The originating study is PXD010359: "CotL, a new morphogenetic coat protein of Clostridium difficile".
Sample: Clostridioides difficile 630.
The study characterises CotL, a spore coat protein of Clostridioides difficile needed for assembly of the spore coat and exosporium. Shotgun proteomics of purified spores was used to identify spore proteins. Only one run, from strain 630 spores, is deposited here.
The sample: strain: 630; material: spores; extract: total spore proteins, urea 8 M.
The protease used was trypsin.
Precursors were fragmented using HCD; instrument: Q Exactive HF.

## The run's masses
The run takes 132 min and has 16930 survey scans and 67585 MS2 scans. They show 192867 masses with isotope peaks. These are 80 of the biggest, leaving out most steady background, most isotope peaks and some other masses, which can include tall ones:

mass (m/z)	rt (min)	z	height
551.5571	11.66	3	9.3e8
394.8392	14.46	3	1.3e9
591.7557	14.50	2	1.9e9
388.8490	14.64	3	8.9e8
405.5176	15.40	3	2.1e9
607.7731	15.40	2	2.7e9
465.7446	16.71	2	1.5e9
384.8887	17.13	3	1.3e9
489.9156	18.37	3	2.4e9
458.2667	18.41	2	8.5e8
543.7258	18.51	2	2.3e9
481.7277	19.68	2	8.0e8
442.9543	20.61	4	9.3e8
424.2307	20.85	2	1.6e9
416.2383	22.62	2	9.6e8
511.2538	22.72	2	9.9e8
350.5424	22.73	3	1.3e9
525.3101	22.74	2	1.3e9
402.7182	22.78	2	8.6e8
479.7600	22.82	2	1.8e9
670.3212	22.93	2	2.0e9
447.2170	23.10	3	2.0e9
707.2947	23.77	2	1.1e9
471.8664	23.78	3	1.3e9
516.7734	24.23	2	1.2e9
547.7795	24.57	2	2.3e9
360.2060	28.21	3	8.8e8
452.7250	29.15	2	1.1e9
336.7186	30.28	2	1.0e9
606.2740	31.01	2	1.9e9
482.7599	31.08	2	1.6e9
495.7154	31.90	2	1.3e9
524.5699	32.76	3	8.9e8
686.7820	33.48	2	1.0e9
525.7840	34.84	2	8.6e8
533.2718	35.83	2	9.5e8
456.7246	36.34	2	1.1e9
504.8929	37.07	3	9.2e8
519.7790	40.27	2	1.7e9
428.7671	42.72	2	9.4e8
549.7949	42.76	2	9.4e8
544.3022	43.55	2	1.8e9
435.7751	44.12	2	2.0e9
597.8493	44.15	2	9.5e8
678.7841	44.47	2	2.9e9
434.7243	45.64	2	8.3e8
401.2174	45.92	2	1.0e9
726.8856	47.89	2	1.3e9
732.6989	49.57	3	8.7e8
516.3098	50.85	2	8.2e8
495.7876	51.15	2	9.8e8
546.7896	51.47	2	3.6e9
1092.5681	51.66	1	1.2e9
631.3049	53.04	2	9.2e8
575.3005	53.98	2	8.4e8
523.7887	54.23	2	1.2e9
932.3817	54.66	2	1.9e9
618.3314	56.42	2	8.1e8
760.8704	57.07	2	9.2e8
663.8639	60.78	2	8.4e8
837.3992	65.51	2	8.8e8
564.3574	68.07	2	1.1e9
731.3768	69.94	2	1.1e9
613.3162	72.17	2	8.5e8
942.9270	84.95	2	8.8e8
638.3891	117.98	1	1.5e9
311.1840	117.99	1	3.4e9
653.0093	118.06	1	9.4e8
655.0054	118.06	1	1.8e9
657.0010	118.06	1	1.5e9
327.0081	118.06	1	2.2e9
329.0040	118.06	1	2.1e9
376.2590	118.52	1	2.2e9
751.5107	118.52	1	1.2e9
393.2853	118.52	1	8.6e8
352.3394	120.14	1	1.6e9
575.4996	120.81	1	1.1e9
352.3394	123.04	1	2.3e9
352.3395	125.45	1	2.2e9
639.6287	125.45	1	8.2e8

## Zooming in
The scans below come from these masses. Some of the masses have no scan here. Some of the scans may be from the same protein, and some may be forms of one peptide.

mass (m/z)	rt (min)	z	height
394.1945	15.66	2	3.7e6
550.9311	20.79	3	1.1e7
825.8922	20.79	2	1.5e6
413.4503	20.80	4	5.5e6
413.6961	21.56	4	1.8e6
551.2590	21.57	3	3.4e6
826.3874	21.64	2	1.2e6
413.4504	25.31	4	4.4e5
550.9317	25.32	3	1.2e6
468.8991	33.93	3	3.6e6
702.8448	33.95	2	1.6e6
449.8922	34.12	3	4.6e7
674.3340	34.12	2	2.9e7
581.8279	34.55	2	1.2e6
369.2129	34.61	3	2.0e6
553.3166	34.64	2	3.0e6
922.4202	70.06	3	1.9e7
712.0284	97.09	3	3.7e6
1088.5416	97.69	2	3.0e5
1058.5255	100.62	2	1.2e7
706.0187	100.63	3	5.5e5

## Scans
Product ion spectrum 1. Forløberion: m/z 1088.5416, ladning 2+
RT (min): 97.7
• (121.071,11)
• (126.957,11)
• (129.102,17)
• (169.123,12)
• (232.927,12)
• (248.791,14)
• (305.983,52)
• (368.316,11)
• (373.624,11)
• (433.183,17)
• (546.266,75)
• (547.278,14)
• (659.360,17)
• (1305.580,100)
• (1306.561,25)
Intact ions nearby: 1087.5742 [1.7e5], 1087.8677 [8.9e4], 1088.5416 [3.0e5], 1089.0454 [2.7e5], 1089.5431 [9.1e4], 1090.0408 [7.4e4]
Assigned peaks:
1305.580,y12
433.183,b3
546.266,b4
659.360,b5
Candidate sequences:
- [+43.0058]-QFNLLLVPGSSFGC[+57.0215]PGHFR, probability 40%
Protein: Aminotransferase (CD630_28280, Q183R4), if the peptide is right

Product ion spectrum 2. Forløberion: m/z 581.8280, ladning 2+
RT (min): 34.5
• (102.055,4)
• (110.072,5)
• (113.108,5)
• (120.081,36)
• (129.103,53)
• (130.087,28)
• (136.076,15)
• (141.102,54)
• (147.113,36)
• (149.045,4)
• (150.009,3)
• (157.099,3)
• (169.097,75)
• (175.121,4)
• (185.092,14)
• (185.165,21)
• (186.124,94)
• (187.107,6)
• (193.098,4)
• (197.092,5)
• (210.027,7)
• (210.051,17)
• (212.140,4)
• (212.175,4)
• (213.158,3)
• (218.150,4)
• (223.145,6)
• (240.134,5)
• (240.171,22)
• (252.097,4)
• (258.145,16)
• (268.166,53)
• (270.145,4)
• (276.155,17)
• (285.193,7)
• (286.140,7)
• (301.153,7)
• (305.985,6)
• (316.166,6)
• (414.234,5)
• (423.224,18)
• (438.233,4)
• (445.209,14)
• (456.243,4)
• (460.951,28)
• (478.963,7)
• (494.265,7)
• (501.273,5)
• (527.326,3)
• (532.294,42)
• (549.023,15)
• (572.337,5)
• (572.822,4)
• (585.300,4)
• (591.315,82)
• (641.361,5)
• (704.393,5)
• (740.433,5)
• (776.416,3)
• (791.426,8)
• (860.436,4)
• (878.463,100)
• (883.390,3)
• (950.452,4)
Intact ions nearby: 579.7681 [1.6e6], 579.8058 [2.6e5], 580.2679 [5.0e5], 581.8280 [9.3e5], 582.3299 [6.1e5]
Assigned peaks:
147.113,y1
276.155,y2
423.224,y3
494.265,y4
591.315,y5
704.393,y6
791.426,y7
878.463,y8
532.294,y9(2+)
285.193,b2
572.337,b5
740.433,b7
129.103,y1-18
130.087,y1-17
258.145,y2-18
268.166,b2-17
572.822,p-18(2+)
141.102,PA-28 internal
169.097,PA internal
316.166,PAF internal
445.209,PAFE internal
102.055,immonium E
120.081,immonium F
Candidate sequences:
- VK[+57.0215]SSLPAFEK, probability 70%
Protein: Aminotransferase (CD630_28280, Q183R4), if the peptide is right

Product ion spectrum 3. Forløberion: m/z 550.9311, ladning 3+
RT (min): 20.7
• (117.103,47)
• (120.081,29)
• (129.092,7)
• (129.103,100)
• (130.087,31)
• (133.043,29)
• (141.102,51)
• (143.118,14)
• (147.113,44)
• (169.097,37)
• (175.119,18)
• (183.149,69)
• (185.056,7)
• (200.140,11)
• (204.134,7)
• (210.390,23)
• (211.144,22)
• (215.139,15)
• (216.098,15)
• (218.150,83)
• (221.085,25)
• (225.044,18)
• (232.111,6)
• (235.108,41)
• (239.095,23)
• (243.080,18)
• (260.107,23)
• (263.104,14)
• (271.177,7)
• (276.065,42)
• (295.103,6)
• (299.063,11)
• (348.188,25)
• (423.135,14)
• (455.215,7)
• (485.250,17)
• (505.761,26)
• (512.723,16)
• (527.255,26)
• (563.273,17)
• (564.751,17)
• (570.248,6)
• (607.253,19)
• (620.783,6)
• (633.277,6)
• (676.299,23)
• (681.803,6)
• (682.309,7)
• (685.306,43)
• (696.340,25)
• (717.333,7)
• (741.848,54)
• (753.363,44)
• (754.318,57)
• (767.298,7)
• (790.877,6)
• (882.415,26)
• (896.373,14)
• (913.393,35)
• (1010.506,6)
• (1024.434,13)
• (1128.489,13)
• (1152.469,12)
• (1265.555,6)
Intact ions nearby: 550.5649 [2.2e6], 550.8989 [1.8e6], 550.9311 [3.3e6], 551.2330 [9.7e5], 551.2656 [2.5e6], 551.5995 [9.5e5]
Assigned peaks:
147.113,y1
218.150,y2
607.253,y5
754.318,y6
882.415,y7
1010.506,y8
505.761,y8(2+)
563.273,y9(2+)
620.783,y10(2+)
685.306,y11(2+)
741.848,y12(2+)
527.255,y13(3+)
169.097,b2
129.103,y1-18
130.087,y1-17
200.140,y2-18
676.299,y11-18(2+)
141.102,a2
455.215,PIED internal
120.081,immonium F
133.043,immonium C(cam)
Candidate sequences:
- APIEDDKKFC[+57.0215]NDAK, probability 99%
Protein: Aminotransferase (CD630_28280, Q183R4)

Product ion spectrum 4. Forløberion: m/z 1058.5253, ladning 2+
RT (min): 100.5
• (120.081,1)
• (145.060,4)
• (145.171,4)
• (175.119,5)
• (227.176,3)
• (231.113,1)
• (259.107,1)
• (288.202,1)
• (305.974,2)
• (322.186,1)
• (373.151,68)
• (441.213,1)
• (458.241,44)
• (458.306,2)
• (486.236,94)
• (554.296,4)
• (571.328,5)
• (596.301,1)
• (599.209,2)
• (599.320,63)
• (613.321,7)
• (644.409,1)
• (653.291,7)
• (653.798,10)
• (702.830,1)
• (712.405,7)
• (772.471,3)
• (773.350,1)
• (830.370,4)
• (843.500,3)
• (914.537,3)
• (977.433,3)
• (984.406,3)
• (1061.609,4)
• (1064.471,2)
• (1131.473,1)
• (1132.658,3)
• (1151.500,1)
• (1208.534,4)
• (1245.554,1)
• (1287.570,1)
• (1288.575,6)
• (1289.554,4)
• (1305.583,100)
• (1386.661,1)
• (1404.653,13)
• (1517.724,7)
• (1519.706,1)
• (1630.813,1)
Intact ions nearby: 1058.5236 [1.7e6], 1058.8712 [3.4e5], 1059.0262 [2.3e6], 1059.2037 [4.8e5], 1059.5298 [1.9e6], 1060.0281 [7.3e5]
Assigned peaks:
175.119,y1
322.186,y2
613.321,y5
773.350,y6
830.370,y7
977.433,y8
1064.471,y9
1151.500,y10
1208.534,y11
1305.583,y12
653.291,y12(2+)
1404.653,y13
702.830,y13(2+)
1517.724,y14
1630.813,y15
259.107,b2
373.151,b3
486.236,b4
599.320,b5
712.405,b6
596.301,y5-17
1287.570,y12-18
231.113,a2
458.241,a4
571.328,a5
145.060,GS internal
227.176,LL internal
120.081,immonium F
653.798,y12(2+)+i
Candidate sequences:
- [-17.0265]-QFNLLLVPGSSFGC[+57.0215]PGHFR, probability 99%
Protein: Aminotransferase (CD630_28280, Q183R4)

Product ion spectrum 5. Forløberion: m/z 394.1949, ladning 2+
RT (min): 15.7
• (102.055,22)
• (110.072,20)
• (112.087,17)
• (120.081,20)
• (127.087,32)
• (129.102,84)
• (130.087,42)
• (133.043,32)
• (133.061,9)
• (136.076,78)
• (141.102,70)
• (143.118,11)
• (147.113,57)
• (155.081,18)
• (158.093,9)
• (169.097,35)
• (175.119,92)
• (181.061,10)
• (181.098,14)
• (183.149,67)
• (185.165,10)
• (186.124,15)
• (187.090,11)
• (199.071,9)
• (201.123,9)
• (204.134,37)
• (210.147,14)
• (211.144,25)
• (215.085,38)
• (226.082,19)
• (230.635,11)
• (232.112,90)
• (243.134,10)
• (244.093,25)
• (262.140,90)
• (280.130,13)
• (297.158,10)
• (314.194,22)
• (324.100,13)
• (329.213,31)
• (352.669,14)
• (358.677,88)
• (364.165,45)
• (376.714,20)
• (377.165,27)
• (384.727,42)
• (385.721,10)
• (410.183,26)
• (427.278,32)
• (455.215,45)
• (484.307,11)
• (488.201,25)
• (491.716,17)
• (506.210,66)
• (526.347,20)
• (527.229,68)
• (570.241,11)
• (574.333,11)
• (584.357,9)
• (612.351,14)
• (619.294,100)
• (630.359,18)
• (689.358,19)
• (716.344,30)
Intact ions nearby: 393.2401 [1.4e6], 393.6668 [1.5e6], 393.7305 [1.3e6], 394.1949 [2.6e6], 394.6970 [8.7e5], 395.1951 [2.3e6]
Assigned peaks:
147.113,y1
262.140,y2
377.165,y3
506.210,y4
619.294,y5
716.344,y6
358.677,y6(2+)
169.097,b2
129.102,y1-18
130.087,y1-17
488.201,y4-18
141.102,a2
455.215,PIED internal
570.241,PIEDD internal
102.055,immonium E
Candidate sequences:
- APIEDDK, probability 99%
Protein: Aminotransferase (CD630_28280, Q183R4)

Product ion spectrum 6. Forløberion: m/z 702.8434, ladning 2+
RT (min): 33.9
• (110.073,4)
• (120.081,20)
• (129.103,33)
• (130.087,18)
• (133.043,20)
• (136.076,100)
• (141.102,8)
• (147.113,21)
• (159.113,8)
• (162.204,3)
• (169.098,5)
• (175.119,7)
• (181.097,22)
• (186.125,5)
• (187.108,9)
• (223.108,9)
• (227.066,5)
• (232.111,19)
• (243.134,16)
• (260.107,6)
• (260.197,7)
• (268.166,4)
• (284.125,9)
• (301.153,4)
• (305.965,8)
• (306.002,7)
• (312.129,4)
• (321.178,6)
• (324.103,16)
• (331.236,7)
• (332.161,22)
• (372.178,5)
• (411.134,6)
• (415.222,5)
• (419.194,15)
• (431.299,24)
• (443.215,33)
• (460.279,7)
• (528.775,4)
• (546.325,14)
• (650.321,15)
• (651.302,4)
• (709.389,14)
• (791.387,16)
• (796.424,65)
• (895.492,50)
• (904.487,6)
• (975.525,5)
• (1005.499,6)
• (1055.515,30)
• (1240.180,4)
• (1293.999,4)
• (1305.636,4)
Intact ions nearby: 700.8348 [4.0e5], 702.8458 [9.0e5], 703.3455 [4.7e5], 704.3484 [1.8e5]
Assigned peaks:
147.113,y1
431.299,y3
546.325,y4
709.389,y5
796.424,y6
895.492,y7
1055.515,y8
187.108,b2
129.103,y1-18
130.087,y1-17
169.098,b2-18
332.161,b3-18
159.113,a2
232.111,C[+57.0215]V-28 internal
260.107,C[+57.0215]V internal
301.153,DK[+57.0215] internal
324.103,YC[+57.0215] internal
411.134,SYC[+57.0215] internal
133.043,immonium C(cam)
136.076,immonium Y
Candidate sequences:
- VSYC[+57.0215]VSYDK[+57.0215]VK, probability 75%
Protein: Aminotransferase (CD630_28280, Q183R4), if the peptide is right

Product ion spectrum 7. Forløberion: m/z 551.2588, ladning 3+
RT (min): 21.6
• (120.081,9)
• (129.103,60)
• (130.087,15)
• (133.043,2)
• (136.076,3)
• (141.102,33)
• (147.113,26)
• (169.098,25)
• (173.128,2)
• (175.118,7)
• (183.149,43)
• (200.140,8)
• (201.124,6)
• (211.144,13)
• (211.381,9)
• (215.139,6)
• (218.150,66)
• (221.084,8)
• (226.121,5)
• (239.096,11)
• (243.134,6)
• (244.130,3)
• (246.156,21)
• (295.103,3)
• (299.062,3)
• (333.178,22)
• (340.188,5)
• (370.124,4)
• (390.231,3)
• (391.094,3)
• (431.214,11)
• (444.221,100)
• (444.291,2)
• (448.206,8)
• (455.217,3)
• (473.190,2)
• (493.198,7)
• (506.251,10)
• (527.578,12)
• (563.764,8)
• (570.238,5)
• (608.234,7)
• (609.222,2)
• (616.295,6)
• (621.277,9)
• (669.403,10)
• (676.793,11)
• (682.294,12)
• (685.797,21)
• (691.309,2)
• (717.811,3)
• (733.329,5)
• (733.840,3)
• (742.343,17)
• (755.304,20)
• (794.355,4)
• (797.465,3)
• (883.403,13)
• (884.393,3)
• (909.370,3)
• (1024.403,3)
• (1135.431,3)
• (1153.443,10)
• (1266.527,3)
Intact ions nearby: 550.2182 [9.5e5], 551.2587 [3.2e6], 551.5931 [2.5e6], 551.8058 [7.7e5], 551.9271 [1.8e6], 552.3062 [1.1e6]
Against scan 3, this peptide measures about 0.98 Da heavier. The peaks in common include that scan's b2, y1 and y2. Moved by the same mass, divided by the ion's charge: scan 3's y5 to 608.234, y6 to 755.304, y7 to 883.403, y8(2+) to 506.251, y9(2+) to 563.764.
Assigned peaks:
147.113,y1
218.150,y2
333.178,y3
448.206,y4
608.234,y5
755.304,y6
883.403,y7
506.251,y8(2+)
563.764,y9(2+)
621.277,y10(2+)
685.797,y11(2+)
742.343,y12(2+)
527.578,y13(3+)
169.098,b2
717.811,b12(2+)
129.103,y1-18
130.087,y1-17
200.140,y2-18
201.124,y2-17
676.793,y11-18(2+)
733.329,y12-18(2+)
141.102,a2
183.149,PI-28 internal
211.144,PI internal
215.139,IE-28 internal
243.134,IE internal
244.130,DK internal
340.188,PIE internal
391.094,C[+57.0215]N[+0.9840]D internal
455.217,PIED internal
473.190,IEDD internal
570.238,PIEDD internal
120.081,immonium F
133.043,immonium C(cam)
Candidate sequences:
- APIEDDKKFC[+57.0215]N[+0.9840]DAK, probability 99%
Protein: Aminotransferase (CD630_28280, Q183R4)

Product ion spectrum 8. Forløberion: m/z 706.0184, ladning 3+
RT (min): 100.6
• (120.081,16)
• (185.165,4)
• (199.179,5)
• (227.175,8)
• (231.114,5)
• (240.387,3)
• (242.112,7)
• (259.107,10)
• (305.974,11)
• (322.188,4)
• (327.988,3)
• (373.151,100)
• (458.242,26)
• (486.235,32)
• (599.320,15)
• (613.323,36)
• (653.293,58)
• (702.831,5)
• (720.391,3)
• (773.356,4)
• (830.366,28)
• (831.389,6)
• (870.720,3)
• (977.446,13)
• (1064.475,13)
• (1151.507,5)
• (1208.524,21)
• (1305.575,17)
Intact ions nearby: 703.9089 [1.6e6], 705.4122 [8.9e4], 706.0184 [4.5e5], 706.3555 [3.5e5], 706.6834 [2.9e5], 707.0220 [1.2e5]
Same neutral mass as scan 4, in a different charge state and at about the same time. The peaks in common include scan 4's y7, y8, y9, y10, y11, y12, y12(2+) and y13(2+).
Assigned peaks:
322.188,y2
613.323,y5
773.356,y6
830.366,y7
977.446,y8
1064.475,y9
1151.507,y10
1208.524,y11
1305.575,y12
653.293,y12(2+)
702.831,y13(2+)
259.107,b2
373.151,b3
486.235,b4
599.320,b5
231.114,a2
458.242,a4
199.179,LL-28 internal
227.175,LL internal
242.112,PGS internal
120.081,immonium F
Candidate sequences:
- [-17.0265]-QFNLLLVPGSSFGC[+57.0215]PGHFR, probability 99%
Protein: Aminotransferase (CD630_28280, Q183R4)

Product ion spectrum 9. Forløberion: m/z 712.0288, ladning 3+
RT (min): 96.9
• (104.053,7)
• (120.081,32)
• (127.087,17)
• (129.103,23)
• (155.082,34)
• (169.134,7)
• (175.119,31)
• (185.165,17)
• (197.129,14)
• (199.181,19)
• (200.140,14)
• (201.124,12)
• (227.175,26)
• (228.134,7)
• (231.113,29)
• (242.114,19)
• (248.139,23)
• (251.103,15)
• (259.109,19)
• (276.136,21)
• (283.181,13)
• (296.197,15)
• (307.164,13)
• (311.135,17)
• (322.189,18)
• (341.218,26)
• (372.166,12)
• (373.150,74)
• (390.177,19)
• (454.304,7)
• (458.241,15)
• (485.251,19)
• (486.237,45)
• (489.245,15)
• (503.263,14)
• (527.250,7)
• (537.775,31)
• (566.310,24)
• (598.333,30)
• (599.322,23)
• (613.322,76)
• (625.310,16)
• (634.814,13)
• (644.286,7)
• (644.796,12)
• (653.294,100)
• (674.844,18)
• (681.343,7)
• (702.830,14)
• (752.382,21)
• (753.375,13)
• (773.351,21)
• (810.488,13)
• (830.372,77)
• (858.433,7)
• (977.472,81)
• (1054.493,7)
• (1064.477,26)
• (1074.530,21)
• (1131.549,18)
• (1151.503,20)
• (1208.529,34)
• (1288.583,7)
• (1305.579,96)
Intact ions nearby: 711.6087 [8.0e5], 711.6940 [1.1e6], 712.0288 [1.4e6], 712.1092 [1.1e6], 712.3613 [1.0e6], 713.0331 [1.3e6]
Assigned peaks:
175.119,y1
322.189,y2
613.322,y5
307.164,y5(2+)
773.351,y6
830.372,y7
1064.477,y9
1151.503,y10
1208.529,y11
1305.579,y12
653.294,y12(2+)
702.830,y13(2+)
276.136,b2
390.177,b3
503.263,b4
644.286,y12-18(2+)
259.109,b2-17
372.166,b3-18
373.150,b3-17
485.251,b4-18
486.237,b4-17
598.333,b5-18
599.322,b5-17
810.488,b7-18
248.139,a2
127.087,PG-28 internal
155.082,PG internal
169.134,VP-28 internal
197.129,VP internal
199.181,LL-28 internal
200.140,NL-28 internal
227.175,LL internal
228.134,NL internal
242.114,PGS internal
341.218,NLL internal
454.304,NLLL internal
120.081,immonium F
Candidate sequences:
- QFNLLLVPGSSFGC[+57.0215]PGHFR via the M+1 peak, probability 99%
Protein: Aminotransferase (CD630_28280, Q183R4)

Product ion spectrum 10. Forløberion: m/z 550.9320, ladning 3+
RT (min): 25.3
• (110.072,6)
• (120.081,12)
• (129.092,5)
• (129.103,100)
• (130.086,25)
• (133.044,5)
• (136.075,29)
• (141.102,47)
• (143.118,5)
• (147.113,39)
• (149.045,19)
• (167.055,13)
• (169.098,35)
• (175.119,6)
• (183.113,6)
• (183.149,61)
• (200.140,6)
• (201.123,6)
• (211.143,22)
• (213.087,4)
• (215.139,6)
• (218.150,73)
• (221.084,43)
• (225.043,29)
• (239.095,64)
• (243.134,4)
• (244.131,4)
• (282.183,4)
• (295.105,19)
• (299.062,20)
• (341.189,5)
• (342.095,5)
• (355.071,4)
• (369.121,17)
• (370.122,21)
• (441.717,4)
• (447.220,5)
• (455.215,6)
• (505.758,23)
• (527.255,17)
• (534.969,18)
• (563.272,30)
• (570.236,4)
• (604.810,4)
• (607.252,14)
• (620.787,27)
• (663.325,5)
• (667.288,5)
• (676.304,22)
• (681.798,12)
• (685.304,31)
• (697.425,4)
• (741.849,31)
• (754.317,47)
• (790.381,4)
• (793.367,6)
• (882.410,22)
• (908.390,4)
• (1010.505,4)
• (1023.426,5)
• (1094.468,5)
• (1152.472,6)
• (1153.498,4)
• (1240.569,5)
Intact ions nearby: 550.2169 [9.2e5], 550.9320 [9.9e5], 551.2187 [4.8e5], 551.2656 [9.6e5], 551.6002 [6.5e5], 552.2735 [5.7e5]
The same precursor as scan 3, but 5 min later. Shared peaks include scan 3's y7, y8, y8(2+), y9(2+), y10(2+), y11(2+), y12(2+) and y13(3+).
Assigned peaks:
147.113,y1
218.150,y2
447.220,y4
607.252,y5
754.317,y6
882.410,y7
441.717,y7(2+)
1010.505,y8
505.758,y8(2+)
563.272,y9(2+)
1240.569,y10
620.787,y10(2+)
685.304,y11(2+)
741.849,y12(2+)
790.381,y13(2+)
527.255,y13(3+)
169.098,b2
282.183,b3
129.103,y1-18
130.086,y1-17
200.140,y2-18
201.123,y2-17
676.304,y11-18(2+)
141.102,a2
183.149,PI-28 internal
211.143,PI internal
215.139,IE-28 internal
243.134,IE internal
244.131,DK internal
455.215,PIED internal
120.081,immonium F
133.044,immonium C(cam)
Candidate sequences:
- APIEDDKKFC[+57.0215]NDAK, probability 99%
Protein: Aminotransferase (CD630_28280, Q183R4)

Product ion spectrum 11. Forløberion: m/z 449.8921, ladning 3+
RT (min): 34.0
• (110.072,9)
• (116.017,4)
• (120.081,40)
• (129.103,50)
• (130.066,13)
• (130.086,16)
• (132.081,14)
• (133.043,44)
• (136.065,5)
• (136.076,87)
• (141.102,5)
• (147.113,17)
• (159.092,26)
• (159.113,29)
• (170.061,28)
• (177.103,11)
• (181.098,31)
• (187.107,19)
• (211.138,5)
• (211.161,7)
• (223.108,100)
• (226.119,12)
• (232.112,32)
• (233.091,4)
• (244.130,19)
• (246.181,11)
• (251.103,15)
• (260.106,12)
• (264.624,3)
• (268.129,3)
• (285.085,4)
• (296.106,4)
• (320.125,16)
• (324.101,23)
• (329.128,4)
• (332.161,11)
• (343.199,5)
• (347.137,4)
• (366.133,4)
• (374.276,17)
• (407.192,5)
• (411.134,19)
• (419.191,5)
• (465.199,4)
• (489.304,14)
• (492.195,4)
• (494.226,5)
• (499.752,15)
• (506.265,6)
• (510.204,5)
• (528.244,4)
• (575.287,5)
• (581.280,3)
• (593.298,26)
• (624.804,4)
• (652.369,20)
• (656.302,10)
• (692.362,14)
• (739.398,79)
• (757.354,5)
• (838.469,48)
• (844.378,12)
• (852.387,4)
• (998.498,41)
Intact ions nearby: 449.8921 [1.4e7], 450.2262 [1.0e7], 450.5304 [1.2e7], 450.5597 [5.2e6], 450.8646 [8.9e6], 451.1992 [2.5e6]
Assigned peaks:
147.113,y1
246.181,y2
374.276,y3
489.304,y4
652.369,y5
739.398,y6
838.469,y7
998.498,y8
499.752,y8(2+)
581.280,y9(2+)
624.804,y10(2+)
187.107,b2
510.204,b4
129.103,y1-18
130.086,y1-17
332.161,b3-18
492.195,b4-18
159.113,a2
329.128,C[+57.0215]VS-18 internal
343.199,DKV internal
347.137,C[+57.0215]VS internal
366.133,SYD internal
407.192,YDK internal
411.134,SYC[+57.0215] internal
465.199,VSYD internal
494.226,SYDK internal
506.265,YDKV internal
133.043,immonium C(cam)
136.076,immonium Y
Candidate sequences:
- VSYC[+57.0215]VSYDKVK, probability 99%
Protein: Aminotransferase (CD630_28280, Q183R4)

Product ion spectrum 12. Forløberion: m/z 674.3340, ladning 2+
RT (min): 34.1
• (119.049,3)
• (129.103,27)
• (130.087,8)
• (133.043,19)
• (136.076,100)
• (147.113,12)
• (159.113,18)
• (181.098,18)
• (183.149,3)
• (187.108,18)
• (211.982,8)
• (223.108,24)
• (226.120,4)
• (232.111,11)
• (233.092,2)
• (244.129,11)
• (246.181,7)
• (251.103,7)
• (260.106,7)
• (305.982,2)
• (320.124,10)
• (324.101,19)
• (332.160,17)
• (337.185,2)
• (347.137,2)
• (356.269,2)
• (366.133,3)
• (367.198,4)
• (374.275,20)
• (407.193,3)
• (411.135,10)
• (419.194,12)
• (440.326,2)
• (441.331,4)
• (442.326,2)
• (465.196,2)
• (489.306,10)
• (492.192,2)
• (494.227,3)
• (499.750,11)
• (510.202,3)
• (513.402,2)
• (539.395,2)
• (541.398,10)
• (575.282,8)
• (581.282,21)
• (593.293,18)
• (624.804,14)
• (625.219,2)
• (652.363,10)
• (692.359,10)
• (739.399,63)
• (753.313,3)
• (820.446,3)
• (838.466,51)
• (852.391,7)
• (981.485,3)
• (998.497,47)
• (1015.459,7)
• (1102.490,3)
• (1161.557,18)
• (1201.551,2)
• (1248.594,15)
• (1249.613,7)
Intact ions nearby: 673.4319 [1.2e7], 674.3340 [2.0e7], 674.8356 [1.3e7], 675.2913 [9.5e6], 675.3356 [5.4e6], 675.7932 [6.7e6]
Same neutral mass as scan 11, in a different charge state and at about the same time. Recurring here: scan 11's y4, y5, y6, y7, y8, y8(2+), y9(2+) and y10(2+).
Assigned peaks:
147.113,y1
246.181,y2
374.275,y3
489.306,y4
652.363,y5
739.399,y6
838.466,y7
998.497,y8
499.750,y8(2+)
1161.557,y9
581.282,y9(2+)
1248.594,y10
624.804,y10(2+)
187.108,b2
510.202,b4
1102.490,b9
1201.551,b10
129.103,y1-18
130.087,y1-17
356.269,y3-18
820.446,y7-18
332.160,b3-18
492.192,b4-18
159.113,a2
223.108,SY-28 internal
232.111,C[+57.0215]V-28 internal
233.092,SY-18 internal
244.129,DK internal
251.103,SY internal
260.106,C[+57.0215]V internal
324.101,YC[+57.0215] internal
347.137,C[+57.0215]VS internal
407.193,YDK internal
411.135,SYC[+57.0215] internal
465.196,VSYD internal
494.227,SYDK internal
133.043,immonium C(cam)
136.076,immonium Y
Candidate sequences:
- VSYC[+57.0215]VSYDKVK, probability 99%
Protein: Aminotransferase (CD630_28280, Q183R4)

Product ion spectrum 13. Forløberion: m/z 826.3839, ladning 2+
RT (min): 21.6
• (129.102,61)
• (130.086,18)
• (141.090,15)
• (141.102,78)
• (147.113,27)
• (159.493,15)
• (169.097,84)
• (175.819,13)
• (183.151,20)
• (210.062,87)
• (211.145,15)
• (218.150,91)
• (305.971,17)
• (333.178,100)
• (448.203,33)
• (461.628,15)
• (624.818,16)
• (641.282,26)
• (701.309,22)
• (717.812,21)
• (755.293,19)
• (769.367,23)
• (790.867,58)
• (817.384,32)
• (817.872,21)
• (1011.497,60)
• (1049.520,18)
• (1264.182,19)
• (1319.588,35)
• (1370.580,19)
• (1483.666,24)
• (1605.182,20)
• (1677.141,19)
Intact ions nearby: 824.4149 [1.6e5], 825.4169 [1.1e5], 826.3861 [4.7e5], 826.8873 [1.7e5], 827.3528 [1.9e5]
Same neutral mass as scan 7, in a different charge state and at about the same time. Shared peaks include scan 7's b2, b12(2+), y1, y2, y3, y4 and y6.
Assigned peaks:
147.113,y1
218.150,y2
333.178,y3
448.203,y4
755.293,y6
1011.497,y8
1370.580,y11
1483.666,y12
790.867,y13(2+)
169.097,b2
641.282,b6
769.367,b7
1319.588,b11
717.812,b12(2+)
129.102,y1-18
130.086,y1-17
141.102,a2
817.384,p-18(2+)
817.872,p-17(2+)
183.151,PI-28 internal
211.145,PI internal
Candidate sequences:
- APIEDDKKFC[+57.0215]N[+0.9840]DAK, probability 99%
Protein: Aminotransferase (CD630_28280, Q183R4)

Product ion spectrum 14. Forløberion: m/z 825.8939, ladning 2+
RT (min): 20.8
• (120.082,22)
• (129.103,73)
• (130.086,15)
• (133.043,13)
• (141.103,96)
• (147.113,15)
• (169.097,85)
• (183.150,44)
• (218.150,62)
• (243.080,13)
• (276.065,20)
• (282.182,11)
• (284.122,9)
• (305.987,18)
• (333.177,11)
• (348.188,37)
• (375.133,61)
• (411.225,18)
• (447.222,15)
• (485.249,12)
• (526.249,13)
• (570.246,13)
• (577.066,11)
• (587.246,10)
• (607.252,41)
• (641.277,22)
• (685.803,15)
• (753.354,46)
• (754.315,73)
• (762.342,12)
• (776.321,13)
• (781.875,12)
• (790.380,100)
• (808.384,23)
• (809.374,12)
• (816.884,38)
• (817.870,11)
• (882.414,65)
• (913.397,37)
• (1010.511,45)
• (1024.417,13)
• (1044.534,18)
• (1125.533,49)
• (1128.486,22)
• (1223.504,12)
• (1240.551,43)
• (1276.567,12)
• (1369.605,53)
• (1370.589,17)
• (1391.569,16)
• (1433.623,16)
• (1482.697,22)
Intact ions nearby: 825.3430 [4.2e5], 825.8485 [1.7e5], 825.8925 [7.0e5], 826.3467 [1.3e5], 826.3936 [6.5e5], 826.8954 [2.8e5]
Same neutral mass as scan 10, at another charge, but 5 min earlier. Recurring here: that scan's y2, y4, y5, y6, y7, y8, y10 and y13(2+).
Assigned peaks:
147.113,y1
218.150,y2
333.177,y3
447.222,y4
607.252,y5
754.315,y6
882.414,y7
1010.511,y8
1125.533,y9
1240.551,y10
1369.605,y11
1482.697,y12
790.380,y13(2+)
169.097,b2
282.182,b3
411.225,b4
526.249,b5
641.277,b6
1044.534,b9
1433.623,b12
129.103,y1-18
130.086,y1-17
781.875,y13-17(2+)
141.103,a2
816.884,p-18(2+)
120.082,immonium F
133.043,immonium C(cam)
Candidate sequences:
- APIEDDKKFC[+57.0215]NDAK, probability 99%
Protein: Aminotransferase (CD630_28280, Q183R4)

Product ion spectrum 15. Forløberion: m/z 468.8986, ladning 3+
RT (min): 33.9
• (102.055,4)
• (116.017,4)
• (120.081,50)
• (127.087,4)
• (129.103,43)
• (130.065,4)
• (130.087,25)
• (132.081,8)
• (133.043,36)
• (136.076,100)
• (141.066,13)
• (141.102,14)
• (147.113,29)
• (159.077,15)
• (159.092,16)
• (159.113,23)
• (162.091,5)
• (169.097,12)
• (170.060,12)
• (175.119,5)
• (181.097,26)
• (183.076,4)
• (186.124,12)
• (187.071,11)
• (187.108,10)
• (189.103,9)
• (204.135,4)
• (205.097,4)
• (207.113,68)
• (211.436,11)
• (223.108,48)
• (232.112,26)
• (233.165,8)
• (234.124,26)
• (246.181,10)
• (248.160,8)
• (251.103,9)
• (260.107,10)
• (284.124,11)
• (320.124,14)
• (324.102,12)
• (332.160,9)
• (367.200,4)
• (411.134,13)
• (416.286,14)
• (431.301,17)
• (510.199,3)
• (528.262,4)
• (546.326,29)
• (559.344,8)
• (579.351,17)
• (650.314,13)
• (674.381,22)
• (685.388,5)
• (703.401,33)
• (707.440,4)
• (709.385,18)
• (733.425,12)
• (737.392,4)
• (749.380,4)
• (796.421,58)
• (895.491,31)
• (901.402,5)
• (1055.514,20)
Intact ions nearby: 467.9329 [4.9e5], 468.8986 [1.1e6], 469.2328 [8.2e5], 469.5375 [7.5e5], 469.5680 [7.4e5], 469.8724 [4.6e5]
Relative to scan 11, the neutral mass is about 57.02 Da heavier. Shared peaks include that scan's b2, b4, y1 and y2. Moved by the same mass: scan 11's y3 to 431.301, y4 to 546.326, y5 to 709.385, y6 to 796.421, y7 to 895.491.
Assigned peaks:
147.113,y1
246.181,y2
431.301,y3
546.326,y4
709.385,y5
796.421,y6
895.491,y7
1055.514,y8
528.262,y8(2+)
187.108,b2
510.199,b4
129.103,y1-18
130.087,y1-17
169.097,b2-18
332.160,b3-18
159.113,a2
411.134,SYC[+57.0215] internal
133.043,immonium C(cam)
136.076,immonium Y
Candidate sequences:
- VSYC[+57.0215]VSYDK[+57.0215]VK, probability 75%
Protein: Aminotransferase (CD630_28280, Q183R4), if the peptide is right

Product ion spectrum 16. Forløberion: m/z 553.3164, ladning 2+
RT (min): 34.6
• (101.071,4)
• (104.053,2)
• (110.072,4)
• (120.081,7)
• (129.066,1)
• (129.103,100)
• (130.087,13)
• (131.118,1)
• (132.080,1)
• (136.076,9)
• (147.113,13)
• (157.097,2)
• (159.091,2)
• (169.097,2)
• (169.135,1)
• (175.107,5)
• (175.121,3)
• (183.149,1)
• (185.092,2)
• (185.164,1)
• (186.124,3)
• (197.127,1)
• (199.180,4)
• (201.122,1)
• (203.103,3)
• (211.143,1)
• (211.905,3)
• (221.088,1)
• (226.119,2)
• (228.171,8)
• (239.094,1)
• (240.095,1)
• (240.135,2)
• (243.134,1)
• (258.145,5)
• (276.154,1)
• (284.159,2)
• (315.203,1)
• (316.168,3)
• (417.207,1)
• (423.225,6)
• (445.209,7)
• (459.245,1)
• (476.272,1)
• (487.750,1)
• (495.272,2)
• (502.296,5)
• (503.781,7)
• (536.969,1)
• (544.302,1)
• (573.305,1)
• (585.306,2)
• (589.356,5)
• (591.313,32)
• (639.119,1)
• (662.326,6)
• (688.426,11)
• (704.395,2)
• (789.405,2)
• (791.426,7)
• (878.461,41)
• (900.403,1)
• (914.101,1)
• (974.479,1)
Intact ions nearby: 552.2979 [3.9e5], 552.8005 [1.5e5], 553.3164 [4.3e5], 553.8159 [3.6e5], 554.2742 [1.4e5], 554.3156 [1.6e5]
Assigned peaks:
147.113,y1
276.154,y2
423.225,y3
591.313,y5
704.395,y6
791.426,y7
878.461,y8
503.781,y9(2+)
228.171,b2
315.203,b3
129.103,y1-18
130.087,y1-17
258.145,y2-18
573.305,y5-18
495.272,y9-17(2+)
211.143,b2-17
544.302,p-18(2+)
169.097,PA internal
201.122,SL internal
445.209,PAFE internal
120.081,immonium F
Candidate sequences:
- VKSSLPAFEK, probability 99%
Protein: Aminotransferase (CD630_28280, Q183R4)

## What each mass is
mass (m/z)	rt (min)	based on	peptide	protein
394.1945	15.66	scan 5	APIEDDK	Aminotransferase (Q183R4)
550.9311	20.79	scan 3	APIEDDKKFC[+57.0215]NDAK	Aminotransferase (Q183R4)
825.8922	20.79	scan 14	APIEDDKKFC[+57.0215]NDAK	Aminotransferase (Q183R4)
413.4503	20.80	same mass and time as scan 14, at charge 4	APIEDDKKFC[+57.0215]NDAK	Aminotransferase (Q183R4)
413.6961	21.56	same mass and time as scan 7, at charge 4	APIEDDKKFC[+57.0215]N[+0.9840]DAK	Aminotransferase (Q183R4)
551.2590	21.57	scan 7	APIEDDKKFC[+57.0215]N[+0.9840]DAK	Aminotransferase (Q183R4)
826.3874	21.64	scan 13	APIEDDKKFC[+57.0215]N[+0.9840]DAK	Aminotransferase (Q183R4)
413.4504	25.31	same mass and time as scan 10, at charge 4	APIEDDKKFC[+57.0215]NDAK	Aminotransferase (Q183R4)
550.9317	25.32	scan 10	APIEDDKKFC[+57.0215]NDAK	Aminotransferase (Q183R4)
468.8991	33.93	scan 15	VSYC[+57.0215]VSYDK[+57.0215]VK (uncertain)	Aminotransferase (Q183R4), if the peptide is right
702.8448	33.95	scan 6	VSYC[+57.0215]VSYDK[+57.0215]VK (uncertain)	Aminotransferase (Q183R4), if the peptide is right
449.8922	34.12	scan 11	VSYC[+57.0215]VSYDKVK	Aminotransferase (Q183R4)
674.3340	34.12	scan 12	VSYC[+57.0215]VSYDKVK	Aminotransferase (Q183R4)
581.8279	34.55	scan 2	VK[+57.0215]SSLPAFEK (uncertain)	Aminotransferase (Q183R4), if the peptide is right
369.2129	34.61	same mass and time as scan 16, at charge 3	VKSSLPAFEK	Aminotransferase (Q183R4)
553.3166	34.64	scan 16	VKSSLPAFEK	Aminotransferase (Q183R4)
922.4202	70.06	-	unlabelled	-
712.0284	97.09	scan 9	QFNLLLVPGSSFGC[+57.0215]PGHFR via the M+1 peak	Aminotransferase (Q183R4)
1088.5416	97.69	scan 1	[+43.0058]-QFNLLLVPGSSFGC[+57.0215]PGHFR (only a guess)	Aminotransferase (Q183R4), if the peptide is right
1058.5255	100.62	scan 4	[-17.0265]-QFNLLLVPGSSFGC[+57.0215]PGHFR	Aminotransferase (Q183R4)
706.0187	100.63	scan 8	[-17.0265]-QFNLLLVPGSSFGC[+57.0215]PGHFR	Aminotransferase (Q183R4)

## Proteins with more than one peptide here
- Scans 3, 4, 5, 7, 8, 9, 10, 11, 12, 13, 14 and 16: 5 peptides of Aminotransferase (CD630_28280, Q183R4). These scans cover residues 340-391 of its 399 residues. Scans 1, 2, 6 and 15 may belong here too.